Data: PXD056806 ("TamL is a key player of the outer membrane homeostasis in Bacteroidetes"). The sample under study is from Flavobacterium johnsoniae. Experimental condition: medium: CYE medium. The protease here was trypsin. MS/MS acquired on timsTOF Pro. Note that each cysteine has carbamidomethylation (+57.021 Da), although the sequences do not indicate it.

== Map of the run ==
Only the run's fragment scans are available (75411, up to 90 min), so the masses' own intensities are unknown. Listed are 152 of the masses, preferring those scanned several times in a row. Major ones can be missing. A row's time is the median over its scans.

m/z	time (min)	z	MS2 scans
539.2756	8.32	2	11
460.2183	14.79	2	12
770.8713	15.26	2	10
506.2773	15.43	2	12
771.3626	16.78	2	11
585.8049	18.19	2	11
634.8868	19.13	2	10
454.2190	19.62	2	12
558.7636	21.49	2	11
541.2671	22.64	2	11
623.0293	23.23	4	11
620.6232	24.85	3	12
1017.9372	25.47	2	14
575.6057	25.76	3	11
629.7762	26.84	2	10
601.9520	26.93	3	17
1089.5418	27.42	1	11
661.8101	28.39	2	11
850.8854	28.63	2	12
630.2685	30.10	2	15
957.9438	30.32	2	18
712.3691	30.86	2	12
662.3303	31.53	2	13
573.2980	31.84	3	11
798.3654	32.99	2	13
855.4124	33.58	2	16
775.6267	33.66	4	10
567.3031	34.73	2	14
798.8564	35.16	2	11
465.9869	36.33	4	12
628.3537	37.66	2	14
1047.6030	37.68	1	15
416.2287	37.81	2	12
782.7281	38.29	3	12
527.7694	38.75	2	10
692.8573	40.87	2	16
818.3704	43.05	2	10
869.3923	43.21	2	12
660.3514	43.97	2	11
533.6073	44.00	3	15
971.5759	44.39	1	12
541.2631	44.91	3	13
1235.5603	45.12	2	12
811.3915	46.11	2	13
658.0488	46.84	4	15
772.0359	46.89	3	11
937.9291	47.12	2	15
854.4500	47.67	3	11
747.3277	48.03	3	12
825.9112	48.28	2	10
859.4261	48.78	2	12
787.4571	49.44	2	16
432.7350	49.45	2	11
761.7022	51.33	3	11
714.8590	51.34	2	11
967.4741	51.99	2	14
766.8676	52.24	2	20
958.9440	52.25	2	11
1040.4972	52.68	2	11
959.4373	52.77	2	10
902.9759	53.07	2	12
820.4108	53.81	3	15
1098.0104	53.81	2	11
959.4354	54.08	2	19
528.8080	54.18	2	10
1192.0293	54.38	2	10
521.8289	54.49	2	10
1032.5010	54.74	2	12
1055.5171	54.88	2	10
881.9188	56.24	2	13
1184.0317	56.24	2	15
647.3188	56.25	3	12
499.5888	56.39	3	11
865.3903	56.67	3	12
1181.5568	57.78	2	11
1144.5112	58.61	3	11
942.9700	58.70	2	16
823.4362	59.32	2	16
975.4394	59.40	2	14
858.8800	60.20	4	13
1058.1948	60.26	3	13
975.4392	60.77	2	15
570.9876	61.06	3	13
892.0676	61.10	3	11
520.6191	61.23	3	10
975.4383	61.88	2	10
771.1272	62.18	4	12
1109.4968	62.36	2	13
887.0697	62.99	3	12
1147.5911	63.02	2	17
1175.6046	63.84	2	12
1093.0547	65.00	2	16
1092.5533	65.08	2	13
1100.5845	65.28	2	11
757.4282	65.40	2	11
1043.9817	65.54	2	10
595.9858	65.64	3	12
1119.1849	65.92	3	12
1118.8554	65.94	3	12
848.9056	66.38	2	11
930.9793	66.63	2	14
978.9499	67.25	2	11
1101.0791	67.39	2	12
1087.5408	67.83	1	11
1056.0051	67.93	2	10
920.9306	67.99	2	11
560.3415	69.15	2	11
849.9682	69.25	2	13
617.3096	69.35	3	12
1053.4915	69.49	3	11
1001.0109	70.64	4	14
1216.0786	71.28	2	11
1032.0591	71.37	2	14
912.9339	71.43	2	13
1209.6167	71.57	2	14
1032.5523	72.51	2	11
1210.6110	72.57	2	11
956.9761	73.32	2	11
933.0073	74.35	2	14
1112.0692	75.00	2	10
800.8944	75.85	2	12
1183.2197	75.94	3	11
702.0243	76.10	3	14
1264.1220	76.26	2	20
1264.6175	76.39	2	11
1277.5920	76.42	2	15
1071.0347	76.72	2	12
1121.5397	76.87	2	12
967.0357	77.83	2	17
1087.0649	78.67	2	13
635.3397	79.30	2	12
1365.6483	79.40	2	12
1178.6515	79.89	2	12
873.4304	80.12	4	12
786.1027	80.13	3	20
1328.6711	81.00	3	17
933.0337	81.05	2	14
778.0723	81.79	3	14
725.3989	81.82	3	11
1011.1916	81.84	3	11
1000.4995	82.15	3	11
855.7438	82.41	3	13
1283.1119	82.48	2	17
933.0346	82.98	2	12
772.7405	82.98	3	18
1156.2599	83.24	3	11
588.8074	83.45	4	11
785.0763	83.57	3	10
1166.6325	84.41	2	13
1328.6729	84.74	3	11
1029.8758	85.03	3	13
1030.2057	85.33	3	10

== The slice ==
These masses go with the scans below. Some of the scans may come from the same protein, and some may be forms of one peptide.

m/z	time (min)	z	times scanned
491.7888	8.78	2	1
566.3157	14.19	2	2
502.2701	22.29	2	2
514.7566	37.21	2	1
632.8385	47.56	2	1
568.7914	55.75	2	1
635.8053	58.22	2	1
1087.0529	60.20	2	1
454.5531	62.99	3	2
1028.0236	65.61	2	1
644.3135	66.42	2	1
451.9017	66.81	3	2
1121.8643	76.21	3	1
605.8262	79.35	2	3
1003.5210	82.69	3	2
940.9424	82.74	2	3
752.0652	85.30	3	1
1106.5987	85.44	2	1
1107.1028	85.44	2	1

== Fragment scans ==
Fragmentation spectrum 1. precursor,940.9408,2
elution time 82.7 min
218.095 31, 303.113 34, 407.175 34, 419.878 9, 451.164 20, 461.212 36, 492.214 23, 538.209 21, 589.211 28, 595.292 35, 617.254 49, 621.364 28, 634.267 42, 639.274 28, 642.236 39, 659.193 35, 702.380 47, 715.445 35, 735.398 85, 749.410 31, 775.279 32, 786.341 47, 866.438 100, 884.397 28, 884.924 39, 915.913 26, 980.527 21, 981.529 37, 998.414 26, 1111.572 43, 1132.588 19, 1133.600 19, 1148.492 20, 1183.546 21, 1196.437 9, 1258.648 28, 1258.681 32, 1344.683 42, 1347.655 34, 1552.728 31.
Annotation: y5 = 621.364 | y6 = 735.398 | y7 = 866.438 | y11 = 1344.683 | b3 = 303.113 | b9-NH3 = 998.414 | a2 = 218.095
Peptide call: NMGAYSFMLMNFDLVK
Confidence: 90%
From: oxoglutarate dehydrogenase (succinyl-transferring) (SAMN05444388_101694, A0A1M6QCM0)

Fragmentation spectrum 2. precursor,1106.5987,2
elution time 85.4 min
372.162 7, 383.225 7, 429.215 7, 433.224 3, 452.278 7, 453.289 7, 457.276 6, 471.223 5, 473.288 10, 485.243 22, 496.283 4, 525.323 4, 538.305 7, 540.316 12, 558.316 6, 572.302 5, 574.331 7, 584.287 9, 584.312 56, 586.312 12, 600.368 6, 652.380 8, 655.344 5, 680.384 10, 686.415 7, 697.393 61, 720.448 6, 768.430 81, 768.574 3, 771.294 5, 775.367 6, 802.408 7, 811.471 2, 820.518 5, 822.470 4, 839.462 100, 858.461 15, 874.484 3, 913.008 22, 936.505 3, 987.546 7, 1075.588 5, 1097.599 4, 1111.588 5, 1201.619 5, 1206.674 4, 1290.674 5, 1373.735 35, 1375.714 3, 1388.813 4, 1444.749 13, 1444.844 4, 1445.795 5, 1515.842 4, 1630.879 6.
Annotation: y17 2+ = 936.505 | parent-H2O 2+ = 1097.599
Peptide call: VSPGLRGGLNLSTLTNIDDNR
Confidence: 55%

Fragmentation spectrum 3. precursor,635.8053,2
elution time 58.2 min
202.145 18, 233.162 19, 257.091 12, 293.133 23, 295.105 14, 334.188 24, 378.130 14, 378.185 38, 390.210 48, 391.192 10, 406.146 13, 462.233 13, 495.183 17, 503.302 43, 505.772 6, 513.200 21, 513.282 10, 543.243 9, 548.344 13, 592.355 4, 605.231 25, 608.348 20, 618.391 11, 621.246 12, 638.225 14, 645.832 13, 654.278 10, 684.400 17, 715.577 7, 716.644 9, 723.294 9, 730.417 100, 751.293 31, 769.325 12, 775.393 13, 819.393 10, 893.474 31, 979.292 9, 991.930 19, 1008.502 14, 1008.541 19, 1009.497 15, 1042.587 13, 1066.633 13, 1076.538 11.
Annotation: y4 = 390.210 | y5 = 503.302 | y7 = 730.417 | y8 = 893.474 | y9 = 1008.502 | b3 = 378.130 | b6-NH3 = 751.293 | y9 iso1 = 1009.497
Peptide call: FDDYNLLGASR
Confidence: 99%
From: SusC-like TonB-dependent receptor (Fjoh_3945, A5FCW4)

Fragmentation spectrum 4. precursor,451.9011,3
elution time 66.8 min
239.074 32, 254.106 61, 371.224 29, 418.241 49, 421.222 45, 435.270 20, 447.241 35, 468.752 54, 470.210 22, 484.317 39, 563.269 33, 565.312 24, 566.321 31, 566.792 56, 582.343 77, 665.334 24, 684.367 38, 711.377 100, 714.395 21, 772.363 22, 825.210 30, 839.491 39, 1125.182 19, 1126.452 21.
Annotation: y3 = 435.270 | y4 = 582.343 | y5 = 711.377 | y6 = 839.491 | b6 = 772.363 | y3-NH3 = 418.241 | y4-NH3 = 565.312 | y7-NH3 2+ = 468.752
Peptide call: WDVNKEFFLR
Confidence: 90%
From: SusC-like TonB-dependent receptor (Fjoh_3945, A5FCW4)

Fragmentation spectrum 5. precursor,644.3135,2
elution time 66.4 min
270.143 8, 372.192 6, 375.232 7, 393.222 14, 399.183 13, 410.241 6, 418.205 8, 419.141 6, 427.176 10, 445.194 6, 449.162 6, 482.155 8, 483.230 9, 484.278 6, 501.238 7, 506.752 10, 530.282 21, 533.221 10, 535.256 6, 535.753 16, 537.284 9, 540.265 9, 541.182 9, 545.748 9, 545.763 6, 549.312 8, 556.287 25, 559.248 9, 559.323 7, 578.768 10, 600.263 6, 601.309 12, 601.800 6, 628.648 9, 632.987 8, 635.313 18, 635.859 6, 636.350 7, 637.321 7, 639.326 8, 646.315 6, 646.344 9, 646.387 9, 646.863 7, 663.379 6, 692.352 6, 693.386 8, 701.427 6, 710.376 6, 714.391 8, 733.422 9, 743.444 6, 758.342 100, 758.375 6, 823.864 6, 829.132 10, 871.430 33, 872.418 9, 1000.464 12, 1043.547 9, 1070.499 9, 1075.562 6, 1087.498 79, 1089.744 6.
Annotation: y3 = 393.222 | y4 = 556.287 | y6 = 758.342 | y7 = 871.430 | y8 = 1000.464 | y9 = 1087.498 | b5 = 530.282 | y9-H2O 2+ = 535.256 | y9-NH3 2+ = 535.753 | b3-H2O = 270.143 | b4-H2O = 399.183 | parent-H2O 2+ = 635.313 | internal SELD = 445.194
Peptide call: SLSELDSYFAR
Confidence: 99%
From: SusC-like TonB-dependent receptor (Fjoh_3945, A5FCW4)

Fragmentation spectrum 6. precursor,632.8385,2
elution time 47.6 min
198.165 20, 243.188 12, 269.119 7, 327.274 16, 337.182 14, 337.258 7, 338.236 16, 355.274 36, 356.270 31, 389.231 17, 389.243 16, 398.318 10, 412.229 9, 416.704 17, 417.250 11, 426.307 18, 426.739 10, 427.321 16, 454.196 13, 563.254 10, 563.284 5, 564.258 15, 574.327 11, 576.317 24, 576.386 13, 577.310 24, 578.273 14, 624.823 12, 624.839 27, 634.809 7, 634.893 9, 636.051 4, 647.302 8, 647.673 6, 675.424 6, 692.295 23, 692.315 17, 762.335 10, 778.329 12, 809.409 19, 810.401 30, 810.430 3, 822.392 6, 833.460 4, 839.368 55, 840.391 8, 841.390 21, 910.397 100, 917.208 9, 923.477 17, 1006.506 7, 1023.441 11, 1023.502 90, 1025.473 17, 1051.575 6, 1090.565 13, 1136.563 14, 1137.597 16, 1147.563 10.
Annotation: y4 = 563.254 | y5 = 692.295 | y6 = 839.368 | y7 = 910.397 | y8 = 1023.502 | y9 = 1136.563 | b3 = 355.274 | b4 = 426.307 | b7 = 833.460 | b9 = 1090.565 | b3-H2O = 337.258 | a3 = 327.274
Peptide call: KLIAFEMQER
Confidence: 99%
From: Aminomethyltransferase (gcvT, A0A1M7BDJ6)

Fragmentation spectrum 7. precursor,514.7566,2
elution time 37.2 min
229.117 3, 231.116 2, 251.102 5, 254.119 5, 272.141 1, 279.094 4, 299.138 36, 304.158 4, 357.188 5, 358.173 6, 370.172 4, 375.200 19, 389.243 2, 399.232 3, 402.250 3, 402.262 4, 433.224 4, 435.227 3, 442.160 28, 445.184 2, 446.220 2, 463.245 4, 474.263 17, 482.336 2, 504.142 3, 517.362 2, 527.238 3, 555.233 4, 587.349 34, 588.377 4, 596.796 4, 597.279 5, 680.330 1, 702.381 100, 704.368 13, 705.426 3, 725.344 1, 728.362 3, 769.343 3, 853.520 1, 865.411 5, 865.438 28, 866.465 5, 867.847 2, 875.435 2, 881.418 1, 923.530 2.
Annotation: y2 = 304.158 | y3 = 375.200 | y4 = 474.263 | y5 = 587.349 | y6 = 702.381 | y7 = 865.438 | y7 2+ = 433.224 | b3 = 442.160 | b6 = 725.344 | y3-H2O = 357.188 | y3-NH3 = 358.173 | a2 = 299.138 | internal DI = 229.117 | internal YD-CO = 251.102 | internal YD = 279.094
Peptide call: YYDIVAER
Confidence: 99%
From: oxoglutarate dehydrogenase (succinyl-transferring) (SAMN05444388_101694, A0A1M6QCM0)

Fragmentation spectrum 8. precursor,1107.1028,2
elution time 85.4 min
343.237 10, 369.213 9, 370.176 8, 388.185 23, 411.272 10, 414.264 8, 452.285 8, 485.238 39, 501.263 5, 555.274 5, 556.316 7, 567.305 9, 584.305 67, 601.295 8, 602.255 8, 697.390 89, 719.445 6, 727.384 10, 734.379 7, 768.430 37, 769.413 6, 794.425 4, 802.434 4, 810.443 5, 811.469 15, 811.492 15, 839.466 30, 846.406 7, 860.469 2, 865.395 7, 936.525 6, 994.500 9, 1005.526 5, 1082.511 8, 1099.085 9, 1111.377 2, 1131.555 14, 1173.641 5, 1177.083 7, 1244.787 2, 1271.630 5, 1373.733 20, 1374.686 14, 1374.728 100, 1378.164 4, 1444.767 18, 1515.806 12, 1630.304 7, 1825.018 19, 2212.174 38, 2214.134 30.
Annotation: no ion series assigned
Peptide call: no confident match

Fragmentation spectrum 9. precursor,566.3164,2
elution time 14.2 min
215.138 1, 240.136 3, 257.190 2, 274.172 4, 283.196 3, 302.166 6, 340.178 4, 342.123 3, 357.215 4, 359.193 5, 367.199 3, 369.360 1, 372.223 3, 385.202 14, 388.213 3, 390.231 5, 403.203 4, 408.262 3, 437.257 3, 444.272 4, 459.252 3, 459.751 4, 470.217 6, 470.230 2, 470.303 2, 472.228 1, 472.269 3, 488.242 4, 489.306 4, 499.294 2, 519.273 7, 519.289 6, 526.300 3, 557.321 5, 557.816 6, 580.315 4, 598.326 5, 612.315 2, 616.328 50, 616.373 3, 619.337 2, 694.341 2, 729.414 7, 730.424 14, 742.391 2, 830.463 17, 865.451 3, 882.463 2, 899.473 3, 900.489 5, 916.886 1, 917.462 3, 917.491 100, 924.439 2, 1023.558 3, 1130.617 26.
Annotation: y3 = 390.231 | y4 = 519.273 | y5 = 616.328 | y6 = 729.414 | y7 = 830.463 | y8 = 917.491 | y8 2+ = 459.252 | b2 = 215.138 | b3 = 302.166 | b7 = 742.391 | y3-H2O = 372.223 | y5-H2O = 598.326 | y8-H2O = 899.473 | b4-H2O = 385.202 | a3 = 274.172 | parent-H2O 2+ = 557.321 | y8 2+ iso1 = 459.751
Peptide call: TISTLPEDKK
Confidence: 99%
From: oxoglutarate dehydrogenase (succinyl-transferring) (SAMN05444388_101694, A0A1M6QCM0)

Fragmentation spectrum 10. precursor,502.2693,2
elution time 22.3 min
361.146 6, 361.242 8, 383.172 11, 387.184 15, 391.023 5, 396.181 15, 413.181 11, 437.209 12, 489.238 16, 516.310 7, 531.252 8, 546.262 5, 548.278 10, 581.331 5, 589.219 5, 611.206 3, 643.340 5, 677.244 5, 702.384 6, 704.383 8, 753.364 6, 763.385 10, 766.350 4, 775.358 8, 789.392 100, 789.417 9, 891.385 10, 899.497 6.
Annotation: y7 = 789.392 | b5 = 516.310
Peptide call: TISTLPEDK
Confidence: 80%
From: oxoglutarate dehydrogenase (succinyl-transferring) (SAMN05444388_101694, A0A1M6QCM0), if the peptide is right

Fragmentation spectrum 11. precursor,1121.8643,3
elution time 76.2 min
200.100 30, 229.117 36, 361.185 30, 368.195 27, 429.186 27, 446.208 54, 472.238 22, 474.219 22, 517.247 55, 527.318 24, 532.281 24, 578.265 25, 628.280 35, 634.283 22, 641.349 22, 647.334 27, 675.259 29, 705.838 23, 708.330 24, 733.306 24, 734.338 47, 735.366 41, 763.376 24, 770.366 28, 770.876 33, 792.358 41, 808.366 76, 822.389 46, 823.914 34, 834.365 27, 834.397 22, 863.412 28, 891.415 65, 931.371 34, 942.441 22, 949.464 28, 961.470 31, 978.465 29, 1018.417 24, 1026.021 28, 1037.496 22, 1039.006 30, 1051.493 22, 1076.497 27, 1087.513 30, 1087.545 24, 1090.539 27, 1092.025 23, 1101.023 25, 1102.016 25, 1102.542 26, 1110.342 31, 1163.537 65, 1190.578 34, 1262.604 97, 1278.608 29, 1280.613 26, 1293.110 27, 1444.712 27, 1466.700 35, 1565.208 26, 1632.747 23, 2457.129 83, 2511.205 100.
Annotation: y4 = 532.281 | y8 = 961.470 | y9 = 1076.497 | y10 = 1163.537 | y11 = 1262.604 | y13 = 1466.700 | y22 = 2457.129 | y23 2+ = 1278.608 | y29 2+ = 1632.747 | b4 = 446.208 | b5 = 517.247 | b7 = 808.366 | b17 2+ = 949.464 | b19 2+ = 1051.493 | b20 2+ = 1101.023 | y8-H2O 2+ = 472.238 | b4-NH3 = 429.186 | b6-NH3 = 628.280 | b20-H2O 2+ = 1092.025 | b28-NH3 2+ = 1565.208 | internal GGFV = 361.185
Peptide call: VMNTAQYVDYEKDLVAGGFVSDDISNWQAK
Confidence: 90%
From: SusC-like TonB-dependent receptor (Fjoh_3945, A5FCW4)

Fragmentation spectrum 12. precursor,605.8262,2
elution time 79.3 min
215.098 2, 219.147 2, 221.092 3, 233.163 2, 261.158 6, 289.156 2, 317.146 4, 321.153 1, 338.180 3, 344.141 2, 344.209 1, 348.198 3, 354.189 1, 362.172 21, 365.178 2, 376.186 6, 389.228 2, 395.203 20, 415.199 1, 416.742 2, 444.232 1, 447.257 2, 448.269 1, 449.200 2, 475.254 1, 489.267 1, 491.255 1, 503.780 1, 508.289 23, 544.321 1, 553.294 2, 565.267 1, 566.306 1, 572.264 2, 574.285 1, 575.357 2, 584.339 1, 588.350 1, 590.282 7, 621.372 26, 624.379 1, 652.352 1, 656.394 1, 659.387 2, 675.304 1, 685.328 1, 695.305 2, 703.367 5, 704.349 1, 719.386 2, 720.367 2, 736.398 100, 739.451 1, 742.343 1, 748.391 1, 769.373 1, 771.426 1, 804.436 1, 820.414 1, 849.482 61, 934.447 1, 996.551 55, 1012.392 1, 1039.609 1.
Annotation: y2 = 338.180 | y3 = 395.203 | y4 = 508.289 | y5 = 621.372 | y6 = 736.398 | y7 = 849.482 | y8 = 996.551 | b2 = 215.098 | b3 = 362.172 | b4 = 475.254 | b5 = 590.282 | b6 = 703.367 | y2-NH3 = 321.153 | y4-NH3 = 491.255 | b5-H2O = 572.264 | a4 = 447.257 | internal GY = 221.092 | internal FI-CO = 233.163 | internal FI = 261.158 | internal FID = 376.186 | internal FIDL = 489.267
Peptide call: DVFIDLLGYR
Confidence: 99%
From: oxoglutarate dehydrogenase (succinyl-transferring) (SAMN05444388_101694, A0A1M6QCM0)

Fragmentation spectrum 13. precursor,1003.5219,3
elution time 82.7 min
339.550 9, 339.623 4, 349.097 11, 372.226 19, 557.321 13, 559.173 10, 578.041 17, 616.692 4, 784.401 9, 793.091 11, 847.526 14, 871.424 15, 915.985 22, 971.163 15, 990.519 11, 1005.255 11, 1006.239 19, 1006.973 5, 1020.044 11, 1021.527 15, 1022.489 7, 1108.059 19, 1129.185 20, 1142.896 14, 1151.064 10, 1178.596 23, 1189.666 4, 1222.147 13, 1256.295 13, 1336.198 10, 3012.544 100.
Annotation: y6 = 784.401 | y7 = 871.424 | y10 = 1178.596 | b18 2+ = 915.985 | b20 2+ = 1020.044 | b24 2+ = 1222.147 | b26 2+ = 1336.198 | b11-H2O 2+ = 557.321
Peptide call: VTLSPVLHVNADDAEAVVHAVSFALDYR
Confidence: 60%
From: oxoglutarate dehydrogenase (succinyl-transferring) (SAMN05444388_101694, A0A1M6QCM0), if the peptide is right

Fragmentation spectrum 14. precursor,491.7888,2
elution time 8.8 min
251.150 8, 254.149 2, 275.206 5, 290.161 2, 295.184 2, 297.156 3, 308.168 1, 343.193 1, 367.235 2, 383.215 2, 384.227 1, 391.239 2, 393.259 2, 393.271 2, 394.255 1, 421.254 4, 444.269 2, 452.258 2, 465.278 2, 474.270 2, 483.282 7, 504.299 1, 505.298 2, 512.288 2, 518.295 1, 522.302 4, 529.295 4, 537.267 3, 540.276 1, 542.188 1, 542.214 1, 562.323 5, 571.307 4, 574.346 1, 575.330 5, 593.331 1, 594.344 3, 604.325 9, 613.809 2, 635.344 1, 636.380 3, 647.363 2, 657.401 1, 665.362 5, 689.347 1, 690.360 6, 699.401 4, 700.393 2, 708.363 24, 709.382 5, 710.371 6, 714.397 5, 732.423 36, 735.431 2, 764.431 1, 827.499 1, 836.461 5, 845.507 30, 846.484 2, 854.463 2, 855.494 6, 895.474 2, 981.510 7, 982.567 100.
Annotation: y2 = 275.206 | y5 = 562.323 | y7 = 732.423 | y8 = 845.507 | b2 = 251.150 | b3 = 308.168 | b4 = 421.254 | b5 = 522.302 | b7 = 708.363 | b8 = 836.461 | y8-H2O = 827.499 | b3-H2O = 290.161 | b6-H2O = 575.330 | b7-H2O = 690.360 | a4 = 393.259 | parent = 982.567
Peptide call: HLGLTADKK
Confidence: 99%
From: oxoglutarate dehydrogenase (succinyl-transferring) (SAMN05444388_101694, A0A1M6QCM0)

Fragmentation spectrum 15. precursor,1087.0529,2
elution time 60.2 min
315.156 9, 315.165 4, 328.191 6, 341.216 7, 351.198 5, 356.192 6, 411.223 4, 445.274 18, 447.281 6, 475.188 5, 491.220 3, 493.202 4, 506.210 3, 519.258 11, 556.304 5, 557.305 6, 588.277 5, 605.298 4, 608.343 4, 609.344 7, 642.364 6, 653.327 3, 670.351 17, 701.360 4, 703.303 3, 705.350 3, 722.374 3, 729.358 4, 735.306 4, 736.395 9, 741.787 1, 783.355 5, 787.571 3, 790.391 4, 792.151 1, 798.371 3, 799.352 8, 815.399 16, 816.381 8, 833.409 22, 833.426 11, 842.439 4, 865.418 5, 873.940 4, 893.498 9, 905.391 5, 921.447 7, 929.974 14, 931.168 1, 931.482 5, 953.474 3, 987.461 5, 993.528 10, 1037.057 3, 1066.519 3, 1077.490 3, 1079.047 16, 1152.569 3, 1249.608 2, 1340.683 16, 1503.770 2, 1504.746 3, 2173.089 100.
Annotation: y5 = 445.274 | y6 = 608.343 | y7 = 736.395 | y10 = 993.528 | y13 = 1340.683 | y14 = 1503.770 | y17 2+ = 929.974 | b3 = 315.165 | b5 = 556.304 | b6 = 670.351 | b7 = 833.409 | y17-NH3 2+ = 921.447 | b4-NH3 = 411.223 | b6-NH3 = 653.327 | b7-H2O = 815.399 | b7-NH3 = 816.381 | parent = 2173.089 | internal VLQ = 341.216 | internal LQN = 356.192
Peptide call: NTVLQNYPSYTGVQYGAVAK
Confidence: 90%
From: SusC-like TonB-dependent receptor (Fjoh_3945, A5FCW4)

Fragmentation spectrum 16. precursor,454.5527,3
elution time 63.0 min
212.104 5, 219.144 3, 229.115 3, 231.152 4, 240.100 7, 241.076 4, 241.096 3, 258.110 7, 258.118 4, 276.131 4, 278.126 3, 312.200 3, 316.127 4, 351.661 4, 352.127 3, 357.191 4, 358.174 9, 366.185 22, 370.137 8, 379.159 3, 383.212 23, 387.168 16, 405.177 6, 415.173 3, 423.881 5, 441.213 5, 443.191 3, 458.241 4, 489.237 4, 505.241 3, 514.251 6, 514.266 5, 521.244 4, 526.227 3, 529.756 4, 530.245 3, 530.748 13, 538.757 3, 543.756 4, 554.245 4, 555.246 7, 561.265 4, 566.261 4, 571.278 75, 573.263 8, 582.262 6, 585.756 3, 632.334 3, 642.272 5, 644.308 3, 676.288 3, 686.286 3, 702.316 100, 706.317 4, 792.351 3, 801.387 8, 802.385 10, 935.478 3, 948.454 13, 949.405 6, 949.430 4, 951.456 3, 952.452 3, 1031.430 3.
Annotation: y3 = 383.212 | y4 = 514.251 | y5 = 571.278 | y6 = 702.316 | y6 2+ = 351.661 | y7 = 801.387 | y8 = 948.454 | y9 2+ = 538.757 | b5 = 561.265 | y3-NH3 = 366.185 | y5-NH3 = 554.245 | y9-NH3 2+ = 530.245 | y11-NH3 2+ = 644.308 | b11-NH3 2+ = 585.756 | internal QF = 276.131 | internal EQF-H2O = 387.168 | internal EQF = 405.177
Peptide call: GVEQFVMGMAHR
Confidence: 99%
From: oxoglutarate dehydrogenase (succinyl-transferring) (SAMN05444388_101694, A0A1M6QCM0)

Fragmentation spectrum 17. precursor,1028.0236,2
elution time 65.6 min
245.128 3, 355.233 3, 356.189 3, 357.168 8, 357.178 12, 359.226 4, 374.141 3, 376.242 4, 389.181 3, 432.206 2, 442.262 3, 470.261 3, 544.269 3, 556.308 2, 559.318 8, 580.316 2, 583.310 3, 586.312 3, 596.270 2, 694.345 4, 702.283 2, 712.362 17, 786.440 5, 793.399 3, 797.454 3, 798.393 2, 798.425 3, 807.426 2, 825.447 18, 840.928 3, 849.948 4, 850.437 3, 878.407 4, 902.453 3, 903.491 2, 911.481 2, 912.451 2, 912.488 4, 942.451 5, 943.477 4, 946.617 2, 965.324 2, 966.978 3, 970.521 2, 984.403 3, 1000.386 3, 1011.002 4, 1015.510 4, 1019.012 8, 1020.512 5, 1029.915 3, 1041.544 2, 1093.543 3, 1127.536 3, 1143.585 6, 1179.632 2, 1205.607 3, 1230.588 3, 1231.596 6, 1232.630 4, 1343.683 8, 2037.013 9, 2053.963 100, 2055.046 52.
Annotation: y5 = 559.318 | y7 = 786.440 | y9 = 1015.510 | y10 = 1143.585 | y11 = 1230.588 | y12 = 1343.683 | y14 2+ = 793.399 | y15 2+ = 849.948 | y17 2+ = 970.521 | b3 = 357.178 | b4 = 470.261 | b6 = 712.362 | b7 = 825.447 | b8 = 912.488 | y15-H2O 2+ = 840.928 | b6-H2O = 694.345 | b7-H2O = 807.426 | a7 = 797.454 | parent-H2O 2+ = 1019.012 | parent = 2055.046 | internal QLL = 355.233
Peptide call: DQLLNQLSQNDNLGQINK
Confidence: 99%
From: SusC-like TonB-dependent receptor (Fjoh_3945, A5FCW4)

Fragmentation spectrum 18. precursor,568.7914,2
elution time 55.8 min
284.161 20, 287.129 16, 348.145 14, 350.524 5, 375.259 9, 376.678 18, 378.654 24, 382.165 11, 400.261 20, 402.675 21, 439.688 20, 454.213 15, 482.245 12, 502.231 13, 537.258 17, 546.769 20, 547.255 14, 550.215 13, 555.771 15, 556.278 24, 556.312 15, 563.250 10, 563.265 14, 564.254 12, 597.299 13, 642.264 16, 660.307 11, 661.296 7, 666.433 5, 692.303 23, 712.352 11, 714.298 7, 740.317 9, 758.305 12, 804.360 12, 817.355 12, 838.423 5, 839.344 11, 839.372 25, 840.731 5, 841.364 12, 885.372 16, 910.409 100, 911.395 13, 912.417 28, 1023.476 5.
Against scan 6, this peptide measures about 128.09 Da lighter. Recurring here: scan 6's y4, y5, y6 and y7.
Annotation: y4 = 563.265 | y5 = 692.303 | y6 = 839.372 | y7 = 910.409 | b5-H2O = 556.312
Peptide call: LIAFEMQER
Confidence: 99%
From: Aminomethyltransferase (gcvT, A0A1M7BDJ6)

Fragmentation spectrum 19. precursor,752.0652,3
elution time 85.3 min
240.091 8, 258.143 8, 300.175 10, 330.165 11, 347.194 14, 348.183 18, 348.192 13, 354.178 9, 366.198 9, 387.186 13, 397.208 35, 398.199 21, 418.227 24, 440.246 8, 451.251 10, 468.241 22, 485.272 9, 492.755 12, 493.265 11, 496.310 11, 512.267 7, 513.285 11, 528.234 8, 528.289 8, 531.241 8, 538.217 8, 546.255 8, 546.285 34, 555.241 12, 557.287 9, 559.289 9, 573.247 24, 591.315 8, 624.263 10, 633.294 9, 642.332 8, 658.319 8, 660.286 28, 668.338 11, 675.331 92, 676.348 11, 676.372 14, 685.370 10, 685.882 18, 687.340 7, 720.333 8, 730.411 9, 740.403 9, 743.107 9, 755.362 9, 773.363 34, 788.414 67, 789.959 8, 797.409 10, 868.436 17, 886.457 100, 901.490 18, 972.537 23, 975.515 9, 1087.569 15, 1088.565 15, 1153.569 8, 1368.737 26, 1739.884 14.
Annotation: y3 = 347.194 | y4 = 418.227 | y5 = 546.285 | y6 = 675.331 | y7 = 788.414 | y8 = 901.490 | y8 2+ = 451.251 | y9 = 972.537 | y10 = 1087.569 | y13 = 1368.737 | b3 = 330.165 | b4 = 387.186 | b6 = 573.247 | b7 = 660.286 | b8 = 773.363 | b9 = 886.457 | y2-H2O = 258.143 | y13-NH3 2+ = 676.348 | b6-H2O = 555.241 | b8-H2O = 755.362 | b9-H2O = 868.436 | internal PALD = 397.208 | internal PALDA = 468.241 | y10 iso1 = 1088.565
Peptide call: SLEGGESIIPALDALIEQAAEK
Confidence: 99%
From: oxoglutarate dehydrogenase (succinyl-transferring) (SAMN05444388_101694, A0A1M6QCM0)

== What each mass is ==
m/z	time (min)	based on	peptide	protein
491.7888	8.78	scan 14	HLGLTADKK	oxoglutarate dehydrogenase (succinyl-transferring) (A0A1M6QCM0)
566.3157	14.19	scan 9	TISTLPEDKK	oxoglutarate dehydrogenase (succinyl-transferring) (A0A1M6QCM0)
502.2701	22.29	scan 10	TISTLPEDK (uncertain)	oxoglutarate dehydrogenase (succinyl-transferring) (A0A1M6QCM0), if the peptide is right
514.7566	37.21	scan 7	YYDIVAER	oxoglutarate dehydrogenase (succinyl-transferring) (A0A1M6QCM0)
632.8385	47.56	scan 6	KLIAFEMQER	gcvT
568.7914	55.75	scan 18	LIAFEMQER	gcvT
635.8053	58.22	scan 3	FDDYNLLGASR	SusC-like TonB-dependent receptor (A5FCW4)
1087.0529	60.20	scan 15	NTVLQNYPSYTGVQYGAVAK	SusC-like TonB-dependent receptor (A5FCW4)
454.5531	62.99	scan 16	GVEQFVMGMAHR	oxoglutarate dehydrogenase (succinyl-transferring) (A0A1M6QCM0)
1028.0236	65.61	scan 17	DQLLNQLSQNDNLGQINK	SusC-like TonB-dependent receptor (A5FCW4)
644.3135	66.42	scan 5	SLSELDSYFAR	SusC-like TonB-dependent receptor (A5FCW4)
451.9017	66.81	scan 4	WDVNKEFFLR	SusC-like TonB-dependent receptor (A5FCW4)
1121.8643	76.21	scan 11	VMNTAQYVDYEKDLVAGGFVSDDISNWQAK	SusC-like TonB-dependent receptor (A5FCW4)
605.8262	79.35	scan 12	DVFIDLLGYR	oxoglutarate dehydrogenase (succinyl-transferring) (A0A1M6QCM0)
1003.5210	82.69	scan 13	VTLSPVLHVNADDAEAVVHAVSFALDYR (uncertain)	oxoglutarate dehydrogenase (succinyl-transferring) (A0A1M6QCM0), if the peptide is right
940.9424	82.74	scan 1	NMGAYSFMLMNFDLVK	oxoglutarate dehydrogenase (succinyl-transferring) (A0A1M6QCM0)
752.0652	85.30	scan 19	SLEGGESIIPALDALIEQAAEK	oxoglutarate dehydrogenase (succinyl-transferring) (A0A1M6QCM0)
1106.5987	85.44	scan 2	VSPGLRGGLNLSTLTNIDDNR (uncertain)	-
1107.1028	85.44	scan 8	unassigned	-

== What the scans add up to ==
- Scans 1, 7, 9, 12, 14, 16 and 19: 7 peptides of oxoglutarate dehydrogenase (succinyl-transferring) (SAMN05444388_101694, A0A1M6QCM0). These scans cover residues 216-249, 287-295, 436-445, 555-564, 818-825 and 871-886 of its 924 residues. Scans 10 and 13 may belong here too.
- Scans 3, 4, 5, 11, 15 and 17: 6 peptides of SusC-like TonB-dependent receptor (Fjoh_3945, A5FCW4). These scans cover residues 375-404, 427-444, 621-631, 770-780, 794-803 and 1053-1072 of its 1189 residues.
- Scans 6 and 18: 2 peptides of Aminomethyltransferase (gcvT, A0A1M7BDJ6). These scans cover residues 281-290 of its 360 residues.